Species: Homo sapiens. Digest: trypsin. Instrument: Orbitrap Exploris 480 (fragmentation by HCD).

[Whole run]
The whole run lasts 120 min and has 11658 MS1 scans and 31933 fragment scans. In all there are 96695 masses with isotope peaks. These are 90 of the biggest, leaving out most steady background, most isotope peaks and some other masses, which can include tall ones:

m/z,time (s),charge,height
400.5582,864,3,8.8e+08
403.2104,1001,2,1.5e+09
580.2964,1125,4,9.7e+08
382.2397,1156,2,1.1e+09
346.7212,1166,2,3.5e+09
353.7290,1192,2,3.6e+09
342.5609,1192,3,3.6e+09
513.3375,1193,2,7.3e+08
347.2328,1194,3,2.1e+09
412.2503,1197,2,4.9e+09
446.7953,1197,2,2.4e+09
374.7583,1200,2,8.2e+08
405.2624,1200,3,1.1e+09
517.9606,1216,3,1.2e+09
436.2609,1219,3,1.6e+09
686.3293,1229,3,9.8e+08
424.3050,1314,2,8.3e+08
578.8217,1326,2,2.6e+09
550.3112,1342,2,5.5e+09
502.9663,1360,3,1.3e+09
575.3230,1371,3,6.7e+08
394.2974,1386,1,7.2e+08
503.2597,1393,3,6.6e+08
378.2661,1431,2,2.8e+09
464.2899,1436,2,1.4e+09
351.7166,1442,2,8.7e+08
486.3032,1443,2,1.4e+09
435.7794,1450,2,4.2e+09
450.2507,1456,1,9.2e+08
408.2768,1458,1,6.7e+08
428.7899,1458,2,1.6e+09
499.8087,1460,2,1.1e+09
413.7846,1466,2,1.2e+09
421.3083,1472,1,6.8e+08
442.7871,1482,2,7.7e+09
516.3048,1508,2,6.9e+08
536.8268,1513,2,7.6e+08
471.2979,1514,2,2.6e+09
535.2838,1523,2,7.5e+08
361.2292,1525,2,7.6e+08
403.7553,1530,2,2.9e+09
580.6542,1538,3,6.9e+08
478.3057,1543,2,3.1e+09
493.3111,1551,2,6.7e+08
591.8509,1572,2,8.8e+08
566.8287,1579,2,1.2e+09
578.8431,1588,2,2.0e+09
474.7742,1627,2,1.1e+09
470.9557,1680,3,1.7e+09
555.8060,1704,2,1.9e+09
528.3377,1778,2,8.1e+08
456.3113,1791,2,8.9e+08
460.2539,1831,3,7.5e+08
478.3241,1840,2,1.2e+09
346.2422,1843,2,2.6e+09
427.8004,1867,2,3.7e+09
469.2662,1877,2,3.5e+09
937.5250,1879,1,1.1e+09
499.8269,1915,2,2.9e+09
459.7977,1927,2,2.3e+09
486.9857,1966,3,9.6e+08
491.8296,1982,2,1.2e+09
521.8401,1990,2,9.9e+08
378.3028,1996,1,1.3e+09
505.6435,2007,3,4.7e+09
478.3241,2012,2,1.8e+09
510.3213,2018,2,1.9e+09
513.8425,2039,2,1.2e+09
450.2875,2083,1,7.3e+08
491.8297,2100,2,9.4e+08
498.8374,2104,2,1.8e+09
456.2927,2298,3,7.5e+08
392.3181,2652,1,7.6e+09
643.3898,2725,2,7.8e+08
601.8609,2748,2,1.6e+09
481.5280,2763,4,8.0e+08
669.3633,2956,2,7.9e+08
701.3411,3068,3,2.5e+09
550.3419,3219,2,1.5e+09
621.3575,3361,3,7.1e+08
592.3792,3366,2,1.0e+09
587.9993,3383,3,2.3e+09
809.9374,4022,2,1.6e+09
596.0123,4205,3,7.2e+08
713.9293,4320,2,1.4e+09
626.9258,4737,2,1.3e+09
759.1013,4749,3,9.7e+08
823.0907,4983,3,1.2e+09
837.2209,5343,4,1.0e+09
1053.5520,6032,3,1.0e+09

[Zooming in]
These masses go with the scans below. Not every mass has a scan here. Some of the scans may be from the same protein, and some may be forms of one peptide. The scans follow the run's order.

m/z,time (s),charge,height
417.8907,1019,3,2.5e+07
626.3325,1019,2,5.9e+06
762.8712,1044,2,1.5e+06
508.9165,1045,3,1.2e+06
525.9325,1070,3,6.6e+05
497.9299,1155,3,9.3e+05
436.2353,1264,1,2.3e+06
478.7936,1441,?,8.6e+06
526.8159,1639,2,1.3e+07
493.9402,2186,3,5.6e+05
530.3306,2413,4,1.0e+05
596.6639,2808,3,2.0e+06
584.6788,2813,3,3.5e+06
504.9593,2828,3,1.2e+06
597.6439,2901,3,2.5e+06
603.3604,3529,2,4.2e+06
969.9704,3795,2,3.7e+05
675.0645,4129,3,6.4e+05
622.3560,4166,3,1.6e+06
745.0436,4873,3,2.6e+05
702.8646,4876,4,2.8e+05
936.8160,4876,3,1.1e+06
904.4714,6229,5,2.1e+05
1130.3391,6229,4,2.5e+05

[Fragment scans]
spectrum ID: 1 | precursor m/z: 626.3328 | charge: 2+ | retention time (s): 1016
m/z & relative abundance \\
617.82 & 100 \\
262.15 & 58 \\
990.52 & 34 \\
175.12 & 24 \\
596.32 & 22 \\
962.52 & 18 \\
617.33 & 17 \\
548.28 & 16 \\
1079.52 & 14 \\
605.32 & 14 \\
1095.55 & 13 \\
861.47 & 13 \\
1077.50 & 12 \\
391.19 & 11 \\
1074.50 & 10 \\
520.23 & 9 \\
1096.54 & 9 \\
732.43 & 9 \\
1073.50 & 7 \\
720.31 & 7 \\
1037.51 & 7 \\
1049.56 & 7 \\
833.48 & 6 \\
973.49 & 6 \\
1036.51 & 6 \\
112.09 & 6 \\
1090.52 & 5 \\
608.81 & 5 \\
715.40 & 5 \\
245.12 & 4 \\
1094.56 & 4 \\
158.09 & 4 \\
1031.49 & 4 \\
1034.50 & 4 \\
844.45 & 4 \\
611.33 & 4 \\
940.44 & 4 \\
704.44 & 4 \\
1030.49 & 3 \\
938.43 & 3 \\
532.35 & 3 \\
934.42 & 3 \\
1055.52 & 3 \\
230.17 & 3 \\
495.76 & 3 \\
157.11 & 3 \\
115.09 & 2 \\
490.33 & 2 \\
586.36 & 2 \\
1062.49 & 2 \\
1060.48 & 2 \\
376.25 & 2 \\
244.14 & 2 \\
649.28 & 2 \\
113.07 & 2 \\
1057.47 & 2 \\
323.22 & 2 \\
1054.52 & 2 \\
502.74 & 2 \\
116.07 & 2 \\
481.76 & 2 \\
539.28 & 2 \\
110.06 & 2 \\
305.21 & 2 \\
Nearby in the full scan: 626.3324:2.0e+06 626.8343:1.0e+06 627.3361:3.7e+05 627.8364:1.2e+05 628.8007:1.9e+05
Sequence: (+304.21)-ARAEEESR
How sure: very high
Fragment assignments: y1 at 175.12, y2 at 262.15, y3 at 391.19, y4 at 520.23, y5 at 649.28, y6 at 720.31, b1 at 376.25, b2 at 532.35, b4 at 732.43, b5 at 861.47, b6 at 990.52, b6^2 at 495.76, b7^2 at 539.28, y1-18 at 157.11, y1-17 at 158.09, y2-18 at 244.14, y2-17 at 245.12, b3-17 at 586.36, b4-17 at 715.40, b5-17 at 844.45, b6-17 at 973.49, a4 at 704.44, a5 at 833.48, a6 at 962.52, parent-18^2 at 617.33, parent-17^2 at 617.82, R-17 immonium at 112.09, tag ion at 305.21

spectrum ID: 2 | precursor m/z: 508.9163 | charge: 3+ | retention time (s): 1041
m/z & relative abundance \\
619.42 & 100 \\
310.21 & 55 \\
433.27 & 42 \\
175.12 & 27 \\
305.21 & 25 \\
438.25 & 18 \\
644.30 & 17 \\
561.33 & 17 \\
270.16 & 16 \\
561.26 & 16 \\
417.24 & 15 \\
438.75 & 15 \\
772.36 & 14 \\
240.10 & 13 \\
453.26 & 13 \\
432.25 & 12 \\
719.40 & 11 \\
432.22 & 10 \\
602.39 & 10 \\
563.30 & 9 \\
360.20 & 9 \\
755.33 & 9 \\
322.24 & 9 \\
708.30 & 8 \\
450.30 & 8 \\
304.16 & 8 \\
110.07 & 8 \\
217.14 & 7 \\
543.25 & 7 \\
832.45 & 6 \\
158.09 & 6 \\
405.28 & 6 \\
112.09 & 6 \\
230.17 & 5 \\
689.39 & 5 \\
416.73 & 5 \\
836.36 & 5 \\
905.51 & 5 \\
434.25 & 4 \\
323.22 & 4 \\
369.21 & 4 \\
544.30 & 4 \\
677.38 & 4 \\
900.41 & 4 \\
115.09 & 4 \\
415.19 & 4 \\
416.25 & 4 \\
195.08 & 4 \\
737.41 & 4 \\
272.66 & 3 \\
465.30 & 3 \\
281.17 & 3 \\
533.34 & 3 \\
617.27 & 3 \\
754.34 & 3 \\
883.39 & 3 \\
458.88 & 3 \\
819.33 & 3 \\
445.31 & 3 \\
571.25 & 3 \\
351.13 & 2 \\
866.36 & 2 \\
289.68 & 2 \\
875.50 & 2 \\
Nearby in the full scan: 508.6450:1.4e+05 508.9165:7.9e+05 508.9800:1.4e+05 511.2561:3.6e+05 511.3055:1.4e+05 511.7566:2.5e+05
Sequence: (+304.21)-QQQQM(+15.99)EQER
How sure: very high
Fragment assignments: y1 at 175.12, y2 at 304.16, y3 at 432.22, y4 at 561.26, y5 at 708.30, y6 at 836.36, b1 at 433.27, b2 at 561.33, b3 at 689.39, y1-17 at 158.09, y3-17 at 415.19, y4-18 at 543.25, y5-64 at 644.30, y6-64 at 772.36, y6-17 at 819.33, y7-64 at 900.41, b2-17 at 544.30, a1 at 405.28, a2 at 533.34, R-17 immonium at 112.09, tag ion at 305.21

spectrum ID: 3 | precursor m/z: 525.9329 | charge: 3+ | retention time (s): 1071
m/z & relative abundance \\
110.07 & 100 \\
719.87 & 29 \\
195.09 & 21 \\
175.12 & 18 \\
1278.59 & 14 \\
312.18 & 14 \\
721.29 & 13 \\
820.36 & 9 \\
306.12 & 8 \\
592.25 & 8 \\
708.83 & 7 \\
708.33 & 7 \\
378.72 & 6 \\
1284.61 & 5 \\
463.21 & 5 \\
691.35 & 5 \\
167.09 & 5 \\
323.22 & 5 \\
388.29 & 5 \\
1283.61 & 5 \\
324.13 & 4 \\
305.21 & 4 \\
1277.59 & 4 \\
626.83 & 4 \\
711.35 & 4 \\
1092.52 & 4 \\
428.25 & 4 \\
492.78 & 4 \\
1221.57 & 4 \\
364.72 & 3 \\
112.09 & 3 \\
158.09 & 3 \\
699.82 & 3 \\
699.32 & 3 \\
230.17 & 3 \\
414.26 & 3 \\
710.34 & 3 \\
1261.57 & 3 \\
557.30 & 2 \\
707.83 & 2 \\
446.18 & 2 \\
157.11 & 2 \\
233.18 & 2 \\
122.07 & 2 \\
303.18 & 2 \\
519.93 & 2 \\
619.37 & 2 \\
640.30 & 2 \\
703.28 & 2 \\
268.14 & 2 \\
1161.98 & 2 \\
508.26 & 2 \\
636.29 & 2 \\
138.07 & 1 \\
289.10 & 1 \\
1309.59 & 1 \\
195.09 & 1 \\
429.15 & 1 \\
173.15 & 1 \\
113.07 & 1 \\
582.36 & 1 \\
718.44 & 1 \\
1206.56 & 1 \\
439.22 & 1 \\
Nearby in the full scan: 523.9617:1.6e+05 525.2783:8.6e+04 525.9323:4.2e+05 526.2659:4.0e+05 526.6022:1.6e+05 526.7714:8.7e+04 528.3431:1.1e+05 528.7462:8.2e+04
Sequence: HGEK(+304.21)VEEC(+57.02)QR
How sure: very high
Fragment assignments: y1 at 175.12, y2 at 303.18, y3 at 463.21, y4 at 592.25, y5 at 721.29, y6 at 820.36, y7^2 at 626.83, y8^2 at 691.35, y9^2 at 719.87, b2 at 195.09, b3 at 324.13, b4^2 at 378.72, b5^2 at 428.25, b6^2 at 492.78, b7^2 at 557.30, y1-18 at 157.11, y1-17 at 158.09, y3-17 at 446.18, y5-18 at 703.28, b3-18 at 306.12, a2 at 167.09, parent-18^3 at 519.93, internal-C(+57.02)Q at 289.10, internal-GEK(+304.21) at 619.37, internal-GEK(+304.21)V at 718.44, H immonium at 110.07, R-17 immonium at 112.09, tag ion at 305.21

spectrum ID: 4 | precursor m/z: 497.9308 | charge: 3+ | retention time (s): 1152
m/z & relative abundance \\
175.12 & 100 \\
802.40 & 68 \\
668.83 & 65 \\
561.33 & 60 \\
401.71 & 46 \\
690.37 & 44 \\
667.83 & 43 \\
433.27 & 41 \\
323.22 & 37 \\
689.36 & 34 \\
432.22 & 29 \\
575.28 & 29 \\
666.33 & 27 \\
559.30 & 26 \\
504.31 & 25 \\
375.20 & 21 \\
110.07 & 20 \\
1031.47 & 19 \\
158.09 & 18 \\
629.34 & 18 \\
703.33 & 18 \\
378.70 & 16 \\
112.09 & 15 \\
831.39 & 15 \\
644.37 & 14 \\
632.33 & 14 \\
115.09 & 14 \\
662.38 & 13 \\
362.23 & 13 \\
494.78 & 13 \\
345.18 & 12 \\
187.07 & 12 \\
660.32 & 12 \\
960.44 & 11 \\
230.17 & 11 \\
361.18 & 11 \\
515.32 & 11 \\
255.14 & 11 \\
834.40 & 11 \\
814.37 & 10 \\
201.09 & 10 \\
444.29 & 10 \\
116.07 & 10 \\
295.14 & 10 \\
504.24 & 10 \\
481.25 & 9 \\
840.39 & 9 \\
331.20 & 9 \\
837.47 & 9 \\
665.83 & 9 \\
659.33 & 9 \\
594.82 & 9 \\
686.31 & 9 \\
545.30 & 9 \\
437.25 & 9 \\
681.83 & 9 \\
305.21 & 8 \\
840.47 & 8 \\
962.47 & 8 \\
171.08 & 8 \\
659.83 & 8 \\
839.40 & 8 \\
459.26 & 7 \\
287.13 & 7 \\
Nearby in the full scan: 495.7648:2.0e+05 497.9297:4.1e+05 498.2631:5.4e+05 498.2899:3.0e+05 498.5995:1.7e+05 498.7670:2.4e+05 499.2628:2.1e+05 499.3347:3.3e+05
Sequence: (+304.21)-RAQ(+0.98)QQAEAER
How sure: very high
Fragment assignments: y1 at 175.12, y3 at 375.20, y4 at 504.24, y5 at 575.28, y6 at 703.33, y7 at 831.39, y8 at 960.44, y9 at 1031.47, b3^2 at 331.20, b5^2 at 459.26, b6^2 at 494.78, b7^2 at 559.30, b8^2 at 594.82, b9^2 at 659.33, y1-17 at 158.09, y2-17 at 287.13, y6-17 at 686.31, y7-17 at 814.37, b2-17 at 515.32, b3-17 at 644.37, R-17 immonium at 112.09, tag ion at 305.21

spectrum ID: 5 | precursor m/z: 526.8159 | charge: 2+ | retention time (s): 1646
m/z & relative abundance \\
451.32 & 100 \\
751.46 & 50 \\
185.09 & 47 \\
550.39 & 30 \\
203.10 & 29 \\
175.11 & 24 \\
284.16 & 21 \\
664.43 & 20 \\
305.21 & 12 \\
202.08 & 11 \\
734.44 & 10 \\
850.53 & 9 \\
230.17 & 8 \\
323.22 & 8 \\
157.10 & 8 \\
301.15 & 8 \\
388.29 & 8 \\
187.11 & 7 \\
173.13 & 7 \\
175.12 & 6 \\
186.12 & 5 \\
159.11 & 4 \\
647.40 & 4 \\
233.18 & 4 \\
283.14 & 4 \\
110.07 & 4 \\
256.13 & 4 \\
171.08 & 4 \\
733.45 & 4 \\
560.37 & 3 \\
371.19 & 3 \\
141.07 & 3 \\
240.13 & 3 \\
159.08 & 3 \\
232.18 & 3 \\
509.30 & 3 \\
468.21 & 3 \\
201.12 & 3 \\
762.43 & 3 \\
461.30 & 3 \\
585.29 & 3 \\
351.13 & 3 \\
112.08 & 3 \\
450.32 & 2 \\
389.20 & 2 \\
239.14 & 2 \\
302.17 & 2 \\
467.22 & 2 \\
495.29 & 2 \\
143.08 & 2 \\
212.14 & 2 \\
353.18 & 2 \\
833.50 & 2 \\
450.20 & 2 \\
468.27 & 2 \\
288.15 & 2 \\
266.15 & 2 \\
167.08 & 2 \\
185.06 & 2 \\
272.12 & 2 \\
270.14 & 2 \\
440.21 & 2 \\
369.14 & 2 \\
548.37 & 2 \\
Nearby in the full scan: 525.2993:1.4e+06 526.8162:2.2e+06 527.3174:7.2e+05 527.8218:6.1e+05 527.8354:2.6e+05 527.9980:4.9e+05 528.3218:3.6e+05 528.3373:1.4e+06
Sequence: TTVSNVK(+304.21)
How sure: very high
Fragment assignments: y1 at 451.32, y2 at 550.39, y3 at 664.43, y4 at 751.46, y5 at 850.53, b2 at 203.10, b3 at 302.17, b4 at 389.20, y3-17 at 647.40, y4-18 at 733.45, y4-17 at 734.44, y5-17 at 833.50, b2-18 at 185.09, b3-18 at 284.16, b4-18 at 371.19, b6-17 at 585.29, a2 at 175.11, internal-VS-28 at 159.11, internal-TV-28 at 173.13, internal-VS at 187.11, internal-TV at 201.12, internal-SN at 202.08, internal-TVS-18 at 270.14, internal-VSN-18 at 283.14, internal-TVS at 288.15, internal-VSN at 301.15, tag ion at 305.21

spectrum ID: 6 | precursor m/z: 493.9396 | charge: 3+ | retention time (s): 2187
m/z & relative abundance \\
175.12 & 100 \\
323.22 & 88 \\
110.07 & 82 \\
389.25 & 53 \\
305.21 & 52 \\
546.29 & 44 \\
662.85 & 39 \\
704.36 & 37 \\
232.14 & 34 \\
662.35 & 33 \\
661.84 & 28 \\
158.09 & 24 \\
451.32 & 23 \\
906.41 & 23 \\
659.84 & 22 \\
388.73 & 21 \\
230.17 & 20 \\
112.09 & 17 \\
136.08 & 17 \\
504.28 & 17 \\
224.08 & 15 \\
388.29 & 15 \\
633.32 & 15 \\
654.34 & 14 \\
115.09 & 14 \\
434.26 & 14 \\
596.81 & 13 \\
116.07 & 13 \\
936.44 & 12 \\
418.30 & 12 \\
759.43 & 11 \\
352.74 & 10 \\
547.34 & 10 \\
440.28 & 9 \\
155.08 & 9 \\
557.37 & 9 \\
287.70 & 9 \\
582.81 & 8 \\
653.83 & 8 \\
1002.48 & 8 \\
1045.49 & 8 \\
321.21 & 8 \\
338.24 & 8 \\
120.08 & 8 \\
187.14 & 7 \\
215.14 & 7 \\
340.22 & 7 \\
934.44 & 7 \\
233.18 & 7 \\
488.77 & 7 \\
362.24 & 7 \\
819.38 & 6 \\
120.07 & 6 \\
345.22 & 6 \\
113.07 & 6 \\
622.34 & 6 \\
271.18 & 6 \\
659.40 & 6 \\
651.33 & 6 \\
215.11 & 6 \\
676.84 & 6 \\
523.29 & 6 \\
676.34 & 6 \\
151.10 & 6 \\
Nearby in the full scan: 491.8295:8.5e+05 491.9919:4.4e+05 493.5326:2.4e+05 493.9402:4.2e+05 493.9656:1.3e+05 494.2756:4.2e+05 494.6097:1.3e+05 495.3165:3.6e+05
Sequence: (+304.21)-IRSN(+0.98)AEDTLR
How sure: very high
Fragment assignments: y1 at 175.12, y3 at 389.25, y4 at 504.28, y5 at 633.32, y6 at 704.36, y7 at 819.38, y8 at 906.41, b1 at 418.30, b2^2 at 287.70, b4^2 at 388.73, b6^2 at 488.77, b7^2 at 546.29, b8^2 at 596.81, y1-17 at 158.09, y2-17 at 271.18, y9-17 at 1045.49, b2-17 at 557.37, b4-17 at 759.43, R-17 immonium at 112.09, tag ion at 305.21

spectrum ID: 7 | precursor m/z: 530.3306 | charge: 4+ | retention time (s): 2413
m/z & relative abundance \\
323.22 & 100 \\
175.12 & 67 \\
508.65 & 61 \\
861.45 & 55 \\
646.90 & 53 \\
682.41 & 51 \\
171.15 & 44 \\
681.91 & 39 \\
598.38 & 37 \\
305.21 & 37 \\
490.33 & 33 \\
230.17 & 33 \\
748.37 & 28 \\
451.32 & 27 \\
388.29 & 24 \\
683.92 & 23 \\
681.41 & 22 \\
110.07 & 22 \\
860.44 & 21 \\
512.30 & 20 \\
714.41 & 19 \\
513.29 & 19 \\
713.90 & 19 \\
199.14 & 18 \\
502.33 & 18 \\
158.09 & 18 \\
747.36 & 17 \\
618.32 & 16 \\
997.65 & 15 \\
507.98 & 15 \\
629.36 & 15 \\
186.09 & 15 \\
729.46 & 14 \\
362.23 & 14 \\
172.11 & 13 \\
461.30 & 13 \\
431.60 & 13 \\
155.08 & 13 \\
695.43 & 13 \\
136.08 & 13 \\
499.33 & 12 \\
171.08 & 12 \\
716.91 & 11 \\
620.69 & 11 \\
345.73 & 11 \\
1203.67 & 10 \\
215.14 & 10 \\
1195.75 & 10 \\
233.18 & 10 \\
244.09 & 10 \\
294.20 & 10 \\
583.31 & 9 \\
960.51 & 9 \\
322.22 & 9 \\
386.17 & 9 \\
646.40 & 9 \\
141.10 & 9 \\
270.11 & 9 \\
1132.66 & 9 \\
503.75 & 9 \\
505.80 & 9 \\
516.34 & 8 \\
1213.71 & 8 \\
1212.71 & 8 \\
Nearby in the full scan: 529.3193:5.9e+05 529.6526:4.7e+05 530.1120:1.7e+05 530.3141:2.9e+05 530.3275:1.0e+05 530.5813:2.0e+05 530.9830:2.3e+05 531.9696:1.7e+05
Sequence: K(+304.21)GPAAPPPTPVK(+304.21)PPR
How sure: high
Next best: (+304.21)-KGPAAPPPTPVK(+304.21)PPR (very low)
The fragments leave the site open.
Fragment assignments (best match): y1 at 175.12, y6 at 997.65, y6^2 at 499.33, y8 at 1195.75, y8^2 at 598.38, y9^2 at 646.90, y9^3 at 431.60, y10^2 at 695.43, b2 at 490.33, b3^2 at 294.20, b5 at 729.46, y1-17 at 158.09, tag ion at 305.21

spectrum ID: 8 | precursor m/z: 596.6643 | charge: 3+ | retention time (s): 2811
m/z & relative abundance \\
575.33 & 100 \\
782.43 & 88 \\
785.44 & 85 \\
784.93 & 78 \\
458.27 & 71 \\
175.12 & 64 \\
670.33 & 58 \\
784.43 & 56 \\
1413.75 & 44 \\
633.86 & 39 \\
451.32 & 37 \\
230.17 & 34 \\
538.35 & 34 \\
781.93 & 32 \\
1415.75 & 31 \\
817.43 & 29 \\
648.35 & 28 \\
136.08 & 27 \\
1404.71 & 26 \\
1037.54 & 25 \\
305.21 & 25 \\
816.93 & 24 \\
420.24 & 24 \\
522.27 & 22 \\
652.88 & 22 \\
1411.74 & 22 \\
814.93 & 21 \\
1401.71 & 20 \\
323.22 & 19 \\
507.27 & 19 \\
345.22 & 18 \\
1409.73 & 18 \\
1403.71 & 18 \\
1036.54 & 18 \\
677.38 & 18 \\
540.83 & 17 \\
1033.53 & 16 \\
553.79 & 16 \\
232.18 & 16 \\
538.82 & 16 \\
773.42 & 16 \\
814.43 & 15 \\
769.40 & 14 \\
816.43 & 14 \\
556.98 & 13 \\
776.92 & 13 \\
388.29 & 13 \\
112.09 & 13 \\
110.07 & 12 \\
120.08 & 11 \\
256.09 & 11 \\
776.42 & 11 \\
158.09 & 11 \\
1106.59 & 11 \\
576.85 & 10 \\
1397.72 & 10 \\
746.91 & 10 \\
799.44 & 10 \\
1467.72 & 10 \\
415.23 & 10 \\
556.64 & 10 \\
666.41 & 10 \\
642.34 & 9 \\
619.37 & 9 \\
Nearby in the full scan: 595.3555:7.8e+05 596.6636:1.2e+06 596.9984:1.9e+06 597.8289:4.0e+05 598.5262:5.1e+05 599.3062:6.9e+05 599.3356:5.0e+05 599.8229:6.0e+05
Sequence: (+304.21)-DLDK(+304.21)ADSM(+15.99)IR
How sure: high
Fragment assignments: y1 at 175.12, y4 at 522.27, b1 at 420.24, b3 at 648.35, b4^2 at 540.83, b6^2 at 633.86, b7^2 at 677.38, y1-17 at 158.09, y4-64 at 458.27, parent-64^3 at 575.33, R-17 immonium at 112.09, tag ion at 305.21

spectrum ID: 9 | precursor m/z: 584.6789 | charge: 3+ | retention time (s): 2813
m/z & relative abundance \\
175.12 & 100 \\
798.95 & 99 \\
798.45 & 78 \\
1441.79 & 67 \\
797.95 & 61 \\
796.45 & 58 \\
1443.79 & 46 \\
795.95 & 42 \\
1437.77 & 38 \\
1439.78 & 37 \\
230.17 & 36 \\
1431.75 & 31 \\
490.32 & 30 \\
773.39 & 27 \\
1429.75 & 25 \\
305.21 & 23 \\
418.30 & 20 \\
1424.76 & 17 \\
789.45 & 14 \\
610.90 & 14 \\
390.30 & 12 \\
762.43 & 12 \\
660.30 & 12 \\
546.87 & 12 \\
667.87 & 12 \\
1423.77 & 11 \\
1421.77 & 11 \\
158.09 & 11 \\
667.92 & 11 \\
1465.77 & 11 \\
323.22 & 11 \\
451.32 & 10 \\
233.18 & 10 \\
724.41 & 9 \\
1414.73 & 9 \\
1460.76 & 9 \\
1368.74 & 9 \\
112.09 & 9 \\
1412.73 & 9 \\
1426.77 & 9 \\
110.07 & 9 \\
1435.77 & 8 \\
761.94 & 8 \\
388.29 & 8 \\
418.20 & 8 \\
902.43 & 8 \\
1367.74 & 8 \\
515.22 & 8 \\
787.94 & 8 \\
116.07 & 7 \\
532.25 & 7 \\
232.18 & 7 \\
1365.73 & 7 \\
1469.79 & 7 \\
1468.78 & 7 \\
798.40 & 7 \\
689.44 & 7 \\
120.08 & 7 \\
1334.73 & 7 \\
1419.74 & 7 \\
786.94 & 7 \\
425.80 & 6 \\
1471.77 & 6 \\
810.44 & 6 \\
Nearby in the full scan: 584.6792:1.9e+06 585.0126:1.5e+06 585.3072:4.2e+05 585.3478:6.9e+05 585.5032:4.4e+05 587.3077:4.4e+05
Sequence: (+304.21)-IK(+304.21)ELQNAGDR
How sure: very high
Fragment assignments: y1 at 175.12, y4 at 418.20, y5 at 532.25, y6 at 660.30, y7 at 773.39, y8 at 902.43, y9 at 1334.73, y9^2 at 667.87, b1 at 418.30, b2^2 at 425.80, b3^2 at 490.32, b4^2 at 546.87, b5^2 at 610.90, b6^2 at 667.92, y1-17 at 158.09, y5-17 at 515.22, a1 at 390.30, R-17 immonium at 112.09, tag ion at 305.21

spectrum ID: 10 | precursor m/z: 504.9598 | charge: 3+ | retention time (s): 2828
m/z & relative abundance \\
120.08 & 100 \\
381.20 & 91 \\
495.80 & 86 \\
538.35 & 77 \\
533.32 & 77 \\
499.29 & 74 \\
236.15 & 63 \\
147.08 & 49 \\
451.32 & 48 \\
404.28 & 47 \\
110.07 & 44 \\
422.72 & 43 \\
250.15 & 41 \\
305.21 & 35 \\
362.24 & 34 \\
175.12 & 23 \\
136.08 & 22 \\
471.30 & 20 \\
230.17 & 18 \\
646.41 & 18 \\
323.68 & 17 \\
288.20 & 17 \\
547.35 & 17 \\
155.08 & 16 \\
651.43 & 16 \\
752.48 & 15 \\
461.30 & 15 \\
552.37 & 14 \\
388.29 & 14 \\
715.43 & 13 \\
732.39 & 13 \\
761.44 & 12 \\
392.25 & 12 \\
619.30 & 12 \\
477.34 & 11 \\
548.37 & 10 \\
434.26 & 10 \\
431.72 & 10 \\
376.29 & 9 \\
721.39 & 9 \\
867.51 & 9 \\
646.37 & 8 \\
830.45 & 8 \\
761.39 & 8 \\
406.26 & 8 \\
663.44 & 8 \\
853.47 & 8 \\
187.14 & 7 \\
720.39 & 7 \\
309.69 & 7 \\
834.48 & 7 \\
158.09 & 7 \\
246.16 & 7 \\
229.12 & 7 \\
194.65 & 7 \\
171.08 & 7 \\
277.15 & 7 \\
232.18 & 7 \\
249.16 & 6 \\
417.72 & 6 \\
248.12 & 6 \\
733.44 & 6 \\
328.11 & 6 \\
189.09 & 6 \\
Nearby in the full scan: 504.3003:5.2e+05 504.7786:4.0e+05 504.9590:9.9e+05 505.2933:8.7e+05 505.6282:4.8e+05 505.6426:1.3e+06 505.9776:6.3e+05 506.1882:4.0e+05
Sequence: (+304.21)-GHFDTLSK(+304.21)
How sure: very high
Fragment assignments: y1 at 451.32, y2 at 538.35, y3 at 651.43, y4 at 752.48, y5 at 867.51, y5^2 at 434.26, b1 at 362.24, b2 at 499.29, b2^2 at 250.15, b3 at 646.37, b3^2 at 323.68, b4 at 761.39, b4^2 at 381.20, b5^2 at 431.72, b5-18^2 at 422.72, a2 at 471.30, H immonium at 110.07, F immonium at 120.08, tag ion at 305.21

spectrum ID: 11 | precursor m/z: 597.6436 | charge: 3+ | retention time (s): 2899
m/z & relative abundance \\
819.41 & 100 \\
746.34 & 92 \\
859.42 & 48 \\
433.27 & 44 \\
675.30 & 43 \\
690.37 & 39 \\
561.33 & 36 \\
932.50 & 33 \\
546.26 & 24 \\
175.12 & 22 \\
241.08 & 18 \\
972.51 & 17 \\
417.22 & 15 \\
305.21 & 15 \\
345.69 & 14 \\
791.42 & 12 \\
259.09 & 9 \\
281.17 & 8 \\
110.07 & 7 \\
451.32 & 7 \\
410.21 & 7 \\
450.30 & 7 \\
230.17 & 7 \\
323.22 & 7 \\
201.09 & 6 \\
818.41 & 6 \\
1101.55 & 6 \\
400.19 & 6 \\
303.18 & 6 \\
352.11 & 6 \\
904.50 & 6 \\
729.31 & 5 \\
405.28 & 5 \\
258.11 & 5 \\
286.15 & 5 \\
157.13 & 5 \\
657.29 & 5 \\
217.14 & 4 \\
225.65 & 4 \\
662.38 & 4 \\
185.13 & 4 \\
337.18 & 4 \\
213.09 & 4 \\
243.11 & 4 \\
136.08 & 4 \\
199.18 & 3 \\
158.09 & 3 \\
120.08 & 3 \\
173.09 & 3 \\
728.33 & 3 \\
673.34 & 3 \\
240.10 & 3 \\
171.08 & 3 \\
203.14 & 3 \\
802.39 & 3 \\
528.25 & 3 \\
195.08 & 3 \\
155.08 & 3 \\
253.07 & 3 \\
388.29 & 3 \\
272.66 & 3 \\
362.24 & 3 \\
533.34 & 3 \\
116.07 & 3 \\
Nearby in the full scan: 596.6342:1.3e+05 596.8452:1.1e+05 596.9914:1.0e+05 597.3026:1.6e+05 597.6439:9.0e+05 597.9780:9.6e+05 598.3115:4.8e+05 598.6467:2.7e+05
Sequence: (+304.21)-QQEELLAEENQR
How sure: very high
Fragment assignments: y1 at 175.12, y2 at 303.18, y3 at 417.22, y4 at 546.26, y5 at 675.30, y6 at 746.34, y7 at 859.42, y8 at 972.51, y9 at 1101.55, b1 at 433.27, b2 at 561.33, b3 at 690.37, b4 at 819.41, b5 at 932.50, y1-17 at 158.09, y2-17 at 286.15, y3-17 at 400.19, y4-18 at 528.25, y5-18 at 657.29, y6-18 at 728.33, y6-17 at 729.31, b3-17 at 673.34, b4-17 at 802.39, a1 at 405.28, a2 at 533.34, a3 at 662.38, a4 at 791.42, a5 at 904.50, internal-LA-28 at 157.13, internal-AE-28 at 173.09, internal-LA at 185.13, internal-AE at 201.09, internal-QE-18 at 240.10, internal-EE-18 at 241.08, internal-NQ at 243.11, internal-QE at 258.11, internal-EE at 259.09, tag ion at 305.21

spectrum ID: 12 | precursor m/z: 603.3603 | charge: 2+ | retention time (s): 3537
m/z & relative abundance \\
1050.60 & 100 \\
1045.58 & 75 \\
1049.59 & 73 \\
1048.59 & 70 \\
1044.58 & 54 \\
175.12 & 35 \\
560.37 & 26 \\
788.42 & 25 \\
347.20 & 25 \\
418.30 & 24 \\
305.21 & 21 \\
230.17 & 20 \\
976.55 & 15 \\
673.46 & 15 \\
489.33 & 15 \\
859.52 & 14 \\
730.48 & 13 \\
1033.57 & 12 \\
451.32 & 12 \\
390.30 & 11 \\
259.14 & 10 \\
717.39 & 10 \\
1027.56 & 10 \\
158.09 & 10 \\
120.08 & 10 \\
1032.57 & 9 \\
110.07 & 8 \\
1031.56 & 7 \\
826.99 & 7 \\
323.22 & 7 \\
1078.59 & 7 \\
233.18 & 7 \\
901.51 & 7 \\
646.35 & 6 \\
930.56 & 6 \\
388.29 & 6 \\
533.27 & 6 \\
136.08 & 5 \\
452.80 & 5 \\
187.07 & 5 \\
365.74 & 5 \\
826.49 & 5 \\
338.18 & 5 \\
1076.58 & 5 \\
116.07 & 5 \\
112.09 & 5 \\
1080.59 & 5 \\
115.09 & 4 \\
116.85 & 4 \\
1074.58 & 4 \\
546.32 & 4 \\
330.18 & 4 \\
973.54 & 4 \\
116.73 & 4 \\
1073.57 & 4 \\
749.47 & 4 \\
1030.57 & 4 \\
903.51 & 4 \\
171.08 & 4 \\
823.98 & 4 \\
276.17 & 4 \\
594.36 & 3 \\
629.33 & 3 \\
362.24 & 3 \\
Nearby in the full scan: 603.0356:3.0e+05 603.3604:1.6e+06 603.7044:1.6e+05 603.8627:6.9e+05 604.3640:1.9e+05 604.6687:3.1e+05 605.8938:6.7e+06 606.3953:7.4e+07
Sequence: (+304.21)-LAAIGEATR
How sure: very high
Fragment assignments: y1 at 175.12, y2 at 276.17, y3 at 347.20, y5 at 533.27, y6 at 646.35, y7 at 717.39, y8 at 788.42, b1 at 418.30, b2 at 489.33, b3 at 560.37, b4 at 673.46, b5 at 730.48, b6 at 859.52, b7 at 930.56, y1-17 at 158.09, y2-17 at 259.14, y3-17 at 330.18, y6-17 at 629.33, a1 at 390.30, parent-18^2 at 594.36, R-17 immonium at 112.09, tag ion at 305.21

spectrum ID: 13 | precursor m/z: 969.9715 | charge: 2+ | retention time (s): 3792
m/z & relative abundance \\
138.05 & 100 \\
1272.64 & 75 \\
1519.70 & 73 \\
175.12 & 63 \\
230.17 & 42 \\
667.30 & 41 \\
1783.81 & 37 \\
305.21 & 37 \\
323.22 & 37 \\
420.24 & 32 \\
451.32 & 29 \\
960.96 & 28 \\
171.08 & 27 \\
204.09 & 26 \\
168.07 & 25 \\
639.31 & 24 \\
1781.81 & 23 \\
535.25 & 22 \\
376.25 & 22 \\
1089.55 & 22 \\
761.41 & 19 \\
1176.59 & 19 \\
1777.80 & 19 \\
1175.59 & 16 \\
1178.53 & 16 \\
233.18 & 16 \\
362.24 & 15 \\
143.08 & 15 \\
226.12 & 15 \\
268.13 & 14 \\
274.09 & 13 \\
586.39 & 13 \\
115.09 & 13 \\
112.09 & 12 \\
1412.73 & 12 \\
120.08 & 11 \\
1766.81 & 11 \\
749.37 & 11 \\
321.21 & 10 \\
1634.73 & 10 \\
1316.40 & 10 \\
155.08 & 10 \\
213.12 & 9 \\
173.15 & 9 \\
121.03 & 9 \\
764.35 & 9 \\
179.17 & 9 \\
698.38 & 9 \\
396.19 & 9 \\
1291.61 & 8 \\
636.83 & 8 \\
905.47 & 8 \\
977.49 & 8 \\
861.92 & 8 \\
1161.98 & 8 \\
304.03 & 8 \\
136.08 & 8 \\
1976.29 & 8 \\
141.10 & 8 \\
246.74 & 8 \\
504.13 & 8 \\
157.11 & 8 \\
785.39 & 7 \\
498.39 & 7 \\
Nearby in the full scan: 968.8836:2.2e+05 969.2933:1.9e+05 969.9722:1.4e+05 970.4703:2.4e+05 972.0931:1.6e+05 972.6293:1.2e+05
Sequence: (+304.21)-N(+0.98)SC(+57.02)PPTSELLGTSDR
How sure: very high
Fragment assignments: y1 at 175.12, y5 at 535.25, y7 at 761.41, y9 at 977.49, y11 at 1175.59, y12 at 1272.64, y12^2 at 636.83, y14 at 1519.70, b1 at 420.24, b3 at 667.30, b4 at 764.35, b8 at 1178.53, b9 at 1291.61, y1-18 at 157.11, a3 at 639.31, parent-18^2 at 960.96, R-17 immonium at 112.09, tag ion at 305.21, y11 M+1 at 1176.59

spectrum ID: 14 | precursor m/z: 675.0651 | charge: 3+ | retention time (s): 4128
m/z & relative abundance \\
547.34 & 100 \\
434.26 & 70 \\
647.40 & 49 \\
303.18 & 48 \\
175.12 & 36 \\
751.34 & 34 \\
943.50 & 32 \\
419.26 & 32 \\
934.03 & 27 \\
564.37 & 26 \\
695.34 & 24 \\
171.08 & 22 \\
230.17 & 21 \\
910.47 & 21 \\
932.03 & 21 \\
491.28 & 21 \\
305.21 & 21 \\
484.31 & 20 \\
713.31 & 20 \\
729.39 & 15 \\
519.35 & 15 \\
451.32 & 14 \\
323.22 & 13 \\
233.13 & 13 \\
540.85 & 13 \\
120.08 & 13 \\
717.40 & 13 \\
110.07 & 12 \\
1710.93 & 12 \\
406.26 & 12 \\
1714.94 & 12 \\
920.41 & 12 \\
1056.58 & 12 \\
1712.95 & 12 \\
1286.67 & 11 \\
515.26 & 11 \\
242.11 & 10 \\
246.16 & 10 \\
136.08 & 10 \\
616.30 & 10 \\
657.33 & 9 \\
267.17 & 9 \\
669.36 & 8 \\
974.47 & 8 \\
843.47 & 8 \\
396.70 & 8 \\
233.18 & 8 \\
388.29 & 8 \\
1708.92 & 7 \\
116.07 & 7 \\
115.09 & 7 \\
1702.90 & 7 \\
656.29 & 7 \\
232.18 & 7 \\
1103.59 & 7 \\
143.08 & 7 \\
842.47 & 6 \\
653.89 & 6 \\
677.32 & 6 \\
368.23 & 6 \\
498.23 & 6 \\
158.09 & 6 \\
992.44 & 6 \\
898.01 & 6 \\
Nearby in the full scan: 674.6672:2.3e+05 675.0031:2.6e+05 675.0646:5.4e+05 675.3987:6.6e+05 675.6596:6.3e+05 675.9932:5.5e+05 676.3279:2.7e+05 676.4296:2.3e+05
Sequence: (+304.21)-K(+304.21)TEIPEQFGPIR
How sure: high
Fragment assignments: y1 at 175.12, y6 at 717.40, y8 at 943.50, y9 at 1056.58, y11 at 1286.67, b3^2 at 484.31, b4^2 at 540.85, b6^2 at 653.89, y1-17 at 158.09, y3-17 at 368.23, F immonium at 120.08, tag ion at 305.21

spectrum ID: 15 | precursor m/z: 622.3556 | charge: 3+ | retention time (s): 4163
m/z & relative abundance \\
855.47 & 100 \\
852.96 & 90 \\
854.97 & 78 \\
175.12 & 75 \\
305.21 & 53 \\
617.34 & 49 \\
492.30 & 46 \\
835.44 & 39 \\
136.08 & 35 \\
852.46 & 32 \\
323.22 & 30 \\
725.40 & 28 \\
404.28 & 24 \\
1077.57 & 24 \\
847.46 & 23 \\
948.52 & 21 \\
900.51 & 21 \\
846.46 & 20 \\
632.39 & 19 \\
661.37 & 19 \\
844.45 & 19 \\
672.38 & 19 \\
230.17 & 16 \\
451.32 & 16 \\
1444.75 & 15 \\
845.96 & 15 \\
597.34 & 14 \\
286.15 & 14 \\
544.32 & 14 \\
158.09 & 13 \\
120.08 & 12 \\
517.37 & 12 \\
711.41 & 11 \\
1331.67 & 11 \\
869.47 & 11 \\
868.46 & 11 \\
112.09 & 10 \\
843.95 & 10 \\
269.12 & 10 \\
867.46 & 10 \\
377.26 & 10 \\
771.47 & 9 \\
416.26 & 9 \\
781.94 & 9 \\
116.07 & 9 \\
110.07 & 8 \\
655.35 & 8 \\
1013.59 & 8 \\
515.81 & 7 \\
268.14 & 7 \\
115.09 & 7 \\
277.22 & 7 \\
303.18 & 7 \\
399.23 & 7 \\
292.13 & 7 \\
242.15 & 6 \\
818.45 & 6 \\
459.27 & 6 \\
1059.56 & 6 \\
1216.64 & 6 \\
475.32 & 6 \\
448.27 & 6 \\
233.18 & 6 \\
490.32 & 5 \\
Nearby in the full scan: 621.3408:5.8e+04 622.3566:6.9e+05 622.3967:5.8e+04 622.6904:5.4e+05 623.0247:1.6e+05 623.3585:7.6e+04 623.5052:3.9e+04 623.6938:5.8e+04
Sequence: (+304.21)-VIDRELYQQLQR
How sure: very high
Fragment assignments: y1 at 175.12, y2 at 303.18, y3 at 416.26, y4 at 544.32, y5 at 672.38, y6 at 835.44, y7 at 948.52, y8 at 1077.57, y9^2 at 617.34, b1 at 404.28, b2 at 517.37, b3 at 632.39, b5^2 at 459.27, b6^2 at 515.81, b7^2 at 597.34, b8^2 at 661.37, b9^2 at 725.40, b10^2 at 781.94, y1-17 at 158.09, y2-17 at 286.15, y3-17 at 399.23, y5-17 at 655.35, y8-18 at 1059.56, y9-17 at 1216.64, y10-17 at 1331.67, y11-17 at 1444.75, b4-17 at 771.47, b5-17 at 900.51, b6-17 at 1013.59, internal-QL at 242.15, internal-YQ at 292.13, R-17 immonium at 112.09, Y immonium at 136.08, tag ion at 305.21

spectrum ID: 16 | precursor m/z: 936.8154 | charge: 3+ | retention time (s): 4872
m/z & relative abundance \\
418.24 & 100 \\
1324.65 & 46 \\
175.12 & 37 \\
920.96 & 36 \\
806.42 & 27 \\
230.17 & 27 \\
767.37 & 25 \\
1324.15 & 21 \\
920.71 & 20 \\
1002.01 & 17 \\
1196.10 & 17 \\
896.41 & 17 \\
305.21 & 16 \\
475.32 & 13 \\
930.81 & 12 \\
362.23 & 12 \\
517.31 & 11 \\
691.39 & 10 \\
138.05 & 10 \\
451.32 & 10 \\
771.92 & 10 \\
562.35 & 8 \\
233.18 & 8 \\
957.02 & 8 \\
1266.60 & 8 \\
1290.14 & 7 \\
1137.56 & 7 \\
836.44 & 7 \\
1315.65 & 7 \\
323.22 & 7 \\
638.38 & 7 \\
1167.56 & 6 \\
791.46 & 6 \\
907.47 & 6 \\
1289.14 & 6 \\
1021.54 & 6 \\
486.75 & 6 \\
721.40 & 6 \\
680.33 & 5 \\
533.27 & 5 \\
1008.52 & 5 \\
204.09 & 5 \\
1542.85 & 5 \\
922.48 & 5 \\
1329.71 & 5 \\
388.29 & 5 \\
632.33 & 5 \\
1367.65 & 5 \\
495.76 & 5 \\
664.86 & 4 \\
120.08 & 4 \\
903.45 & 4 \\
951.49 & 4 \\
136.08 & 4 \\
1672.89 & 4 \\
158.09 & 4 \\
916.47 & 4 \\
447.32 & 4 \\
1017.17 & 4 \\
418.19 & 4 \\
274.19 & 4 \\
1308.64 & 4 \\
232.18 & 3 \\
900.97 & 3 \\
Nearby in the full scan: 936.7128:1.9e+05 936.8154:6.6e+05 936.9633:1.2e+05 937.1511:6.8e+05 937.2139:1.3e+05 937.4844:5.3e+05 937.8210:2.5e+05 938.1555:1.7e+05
Sequence: (+304.21)-GLSEDTTEETLK(+304.21)ESFDGSVR
How sure: very high
Fragment assignments: y1 at 175.12, y2 at 274.19, y4 at 418.24, y5 at 533.27, y6 at 680.33, y7 at 767.37, y8 at 896.41, y9^2 at 664.86, y10^2 at 721.40, y11 at 1542.85, y11^2 at 771.92, y12^2 at 836.44, y13^2 at 900.97, y14^2 at 951.49, y15^2 at 1002.01, y18^2 at 1167.56, b1 at 362.23, b2 at 475.32, b3 at 562.35, b4 at 691.39, b5 at 806.42, b6 at 907.47, b7 at 1008.52, b8 at 1137.56, b9 at 1266.60, b10 at 1367.65, b12^2 at 957.02, b13^2 at 1021.54, b16^2 at 1196.10, y1-17 at 158.09, a2 at 447.32, parent-18^3 at 930.81, F immonium at 120.08, tag ion at 305.21

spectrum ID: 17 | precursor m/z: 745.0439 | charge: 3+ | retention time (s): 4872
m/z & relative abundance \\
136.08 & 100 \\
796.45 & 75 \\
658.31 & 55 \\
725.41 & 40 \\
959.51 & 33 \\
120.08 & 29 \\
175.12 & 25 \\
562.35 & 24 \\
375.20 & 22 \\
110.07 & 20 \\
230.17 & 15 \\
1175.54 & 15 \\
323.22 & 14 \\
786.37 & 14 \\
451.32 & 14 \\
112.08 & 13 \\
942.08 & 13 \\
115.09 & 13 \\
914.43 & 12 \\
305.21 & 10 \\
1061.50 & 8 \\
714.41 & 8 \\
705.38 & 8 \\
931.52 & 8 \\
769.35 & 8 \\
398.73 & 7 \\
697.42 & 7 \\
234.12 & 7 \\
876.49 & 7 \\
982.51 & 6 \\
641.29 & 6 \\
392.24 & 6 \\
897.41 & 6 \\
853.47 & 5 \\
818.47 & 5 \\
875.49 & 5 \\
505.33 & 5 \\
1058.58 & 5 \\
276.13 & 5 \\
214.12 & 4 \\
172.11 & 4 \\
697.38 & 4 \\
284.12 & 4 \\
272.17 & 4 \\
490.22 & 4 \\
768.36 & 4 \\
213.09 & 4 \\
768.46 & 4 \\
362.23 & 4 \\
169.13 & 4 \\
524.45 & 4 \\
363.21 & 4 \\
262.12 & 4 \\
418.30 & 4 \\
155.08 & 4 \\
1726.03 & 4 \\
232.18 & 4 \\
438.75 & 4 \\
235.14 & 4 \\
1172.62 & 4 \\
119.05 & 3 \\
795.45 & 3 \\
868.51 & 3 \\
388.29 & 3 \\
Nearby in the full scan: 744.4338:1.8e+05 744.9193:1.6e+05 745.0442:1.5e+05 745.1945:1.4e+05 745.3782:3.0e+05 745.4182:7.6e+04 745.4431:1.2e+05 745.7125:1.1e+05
Sequence: (+304.21)-SLGYAYVNFQQPADAER
How sure: very high
Fragment assignments: y1 at 175.12, y3 at 375.20, y4 at 490.22, y6 at 658.31, y7 at 786.37, y8 at 914.43, y9 at 1061.50, y10 at 1175.54, b1 at 392.24, b2 at 505.33, b3 at 562.35, b4 at 725.41, b5 at 796.45, b6 at 959.51, b7 at 1058.58, b8 at 1172.62, y6-17 at 641.29, y7-18 at 768.36, y7-17 at 769.35, y8-17 at 897.41, a4 at 697.42, a5 at 768.46, a6 at 931.52, internal-VN at 214.12, internal-NF-28 at 234.12, internal-NF at 262.12, internal-FQ at 276.13, internal-PAD at 284.12, F immonium at 120.08, Y immonium at 136.08, tag ion at 305.21

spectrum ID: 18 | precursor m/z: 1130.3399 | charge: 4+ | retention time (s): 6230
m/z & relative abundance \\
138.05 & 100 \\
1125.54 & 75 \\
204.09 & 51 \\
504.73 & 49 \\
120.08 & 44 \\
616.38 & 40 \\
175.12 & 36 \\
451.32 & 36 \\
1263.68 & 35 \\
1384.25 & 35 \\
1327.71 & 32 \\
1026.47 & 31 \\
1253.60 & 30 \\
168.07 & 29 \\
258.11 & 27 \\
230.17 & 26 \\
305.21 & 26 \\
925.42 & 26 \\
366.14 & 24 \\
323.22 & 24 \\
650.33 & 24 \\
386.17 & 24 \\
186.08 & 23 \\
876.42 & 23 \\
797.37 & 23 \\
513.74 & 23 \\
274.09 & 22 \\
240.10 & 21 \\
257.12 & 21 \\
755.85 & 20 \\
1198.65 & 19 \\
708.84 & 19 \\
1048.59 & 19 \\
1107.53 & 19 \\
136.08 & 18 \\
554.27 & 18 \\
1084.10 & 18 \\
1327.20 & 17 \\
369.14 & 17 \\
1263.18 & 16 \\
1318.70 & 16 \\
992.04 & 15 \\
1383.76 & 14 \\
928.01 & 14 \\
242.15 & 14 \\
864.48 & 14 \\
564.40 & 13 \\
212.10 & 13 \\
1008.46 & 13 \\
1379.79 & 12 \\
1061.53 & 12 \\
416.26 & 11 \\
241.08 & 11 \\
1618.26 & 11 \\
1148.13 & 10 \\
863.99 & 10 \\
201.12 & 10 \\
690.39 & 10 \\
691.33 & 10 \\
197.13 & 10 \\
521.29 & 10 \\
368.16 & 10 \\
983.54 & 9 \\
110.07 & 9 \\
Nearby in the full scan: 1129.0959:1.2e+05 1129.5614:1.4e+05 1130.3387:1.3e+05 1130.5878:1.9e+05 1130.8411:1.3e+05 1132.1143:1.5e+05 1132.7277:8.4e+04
Sequence: (+304.21)-SEEM(+15.99)QTVQQEQLLQETQALQQSFLSEK(+304.21)DSLLQR isolated at M+1
How sure: very high
Fragment assignments: y1 at 175.12, y3 at 416.26, y5 at 616.38, y9 at 1379.79, y9^2 at 690.39, y12^2 at 863.99, y13^2 at 928.01, y14^2 at 992.04, y15^2 at 1048.59, y16^2 at 1084.10, y17^2 at 1148.13, y18^2 at 1198.65, y19^2 at 1263.18, y20^2 at 1327.20, y21^2 at 1383.76, b2 at 521.29, b3 at 650.33, b4 at 797.37, b5 at 925.42, b6 at 1026.47, b7 at 1125.54, b8 at 1253.60, y14-17^2 at 983.54, y20-17^2 at 1318.70, b6-18 at 1008.46, b7-64 at 1061.53, b7-18 at 1107.53, internal-QQE-18 at 368.16, internal-QQE at 386.17, F immonium at 120.08, tag ion at 305.21, y12^2 M+1 at 864.48, y19^2 M+1 at 1263.68, y20^2 M+1 at 1327.71, y21^2 M+1 at 1384.25

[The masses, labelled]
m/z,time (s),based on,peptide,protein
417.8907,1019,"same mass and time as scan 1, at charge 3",(+304.21)-ARAEEESR,PLEC
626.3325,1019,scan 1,(+304.21)-ARAEEESR,PLEC
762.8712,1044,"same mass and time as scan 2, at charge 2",(+304.21)-QQQQM(+15.99)EQER,PLEC
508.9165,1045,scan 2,(+304.21)-QQQQM(+15.99)EQER,PLEC
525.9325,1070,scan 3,HGEK(+304.21)VEEC(+57.02)QR,PLEC
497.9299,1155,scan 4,(+304.21)-RAQ(+0.98)QQAEAER,PLEC
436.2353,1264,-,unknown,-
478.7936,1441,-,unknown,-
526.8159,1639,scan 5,TTVSNVK(+304.21),GPX3
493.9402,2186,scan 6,(+304.21)-IRSN(+0.98)AEDTLR,PLEC
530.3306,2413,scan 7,K(+304.21)GPAAPPPTPVK(+304.21)PPR (site uncertain),CAVIN3
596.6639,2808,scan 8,(+304.21)-DLDK(+304.21)ADSM(+15.99)IR,PLEC
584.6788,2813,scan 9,(+304.21)-IK(+304.21)ELQNAGDR,PLEC
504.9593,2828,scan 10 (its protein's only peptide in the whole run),(+304.21)-GHFDTLSK(+304.21),S100A12 (rests on one peptide)
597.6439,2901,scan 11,(+304.21)-QQEELLAEENQR,PLEC
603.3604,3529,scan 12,(+304.21)-LAAIGEATR,PLEC
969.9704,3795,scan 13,(+304.21)-N(+0.98)SC(+57.02)PPTSELLGTSDR,GPX3
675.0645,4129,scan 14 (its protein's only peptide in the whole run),(+304.21)-K(+304.21)TEIPEQFGPIR,EML1 (rests on one peptide)
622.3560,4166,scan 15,(+304.21)-VIDRELYQQLQR,PLEC
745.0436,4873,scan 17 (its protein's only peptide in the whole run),(+304.21)-SLGYAYVNFQQPADAER,PABPC1 (or a close relative) (rests on one peptide)
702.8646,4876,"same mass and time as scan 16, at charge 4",(+304.21)-GLSEDTTEETLK(+304.21)ESFDGSVR,NCL
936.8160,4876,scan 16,(+304.21)-GLSEDTTEETLK(+304.21)ESFDGSVR,NCL
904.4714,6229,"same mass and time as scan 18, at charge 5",(+304.21)-SEEM(+15.99)QTVQQEQLLQETQALQQSFLSEK(+304.21)DSLLQR isolated at M+1,PLEC
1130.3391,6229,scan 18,(+304.21)-SEEM(+15.99)QTVQQEQLLQETQALQQSFLSEK(+304.21)DSLLQR isolated at M+1,PLEC

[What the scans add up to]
- Scans 1, 2, 3, 4, 6, 8, 9, 11, 12, 15 and 18: 11 peptides of Plectin (PLEC, Q15149). These scans cover residues 578-587, 809-818, 1398-1407, 1750-1759, 1909-1916, 1976-1984, 2088-2097, 2610-2642, 2674-2682, 2719-2730 and 3128-3139 of its 4684 residues.
- Scans 5 and 13: 2 peptides of Glutathione peroxidase 3 (GPX3, P22352). These scans cover residues 154-168 and 202-208 of its 226 residues.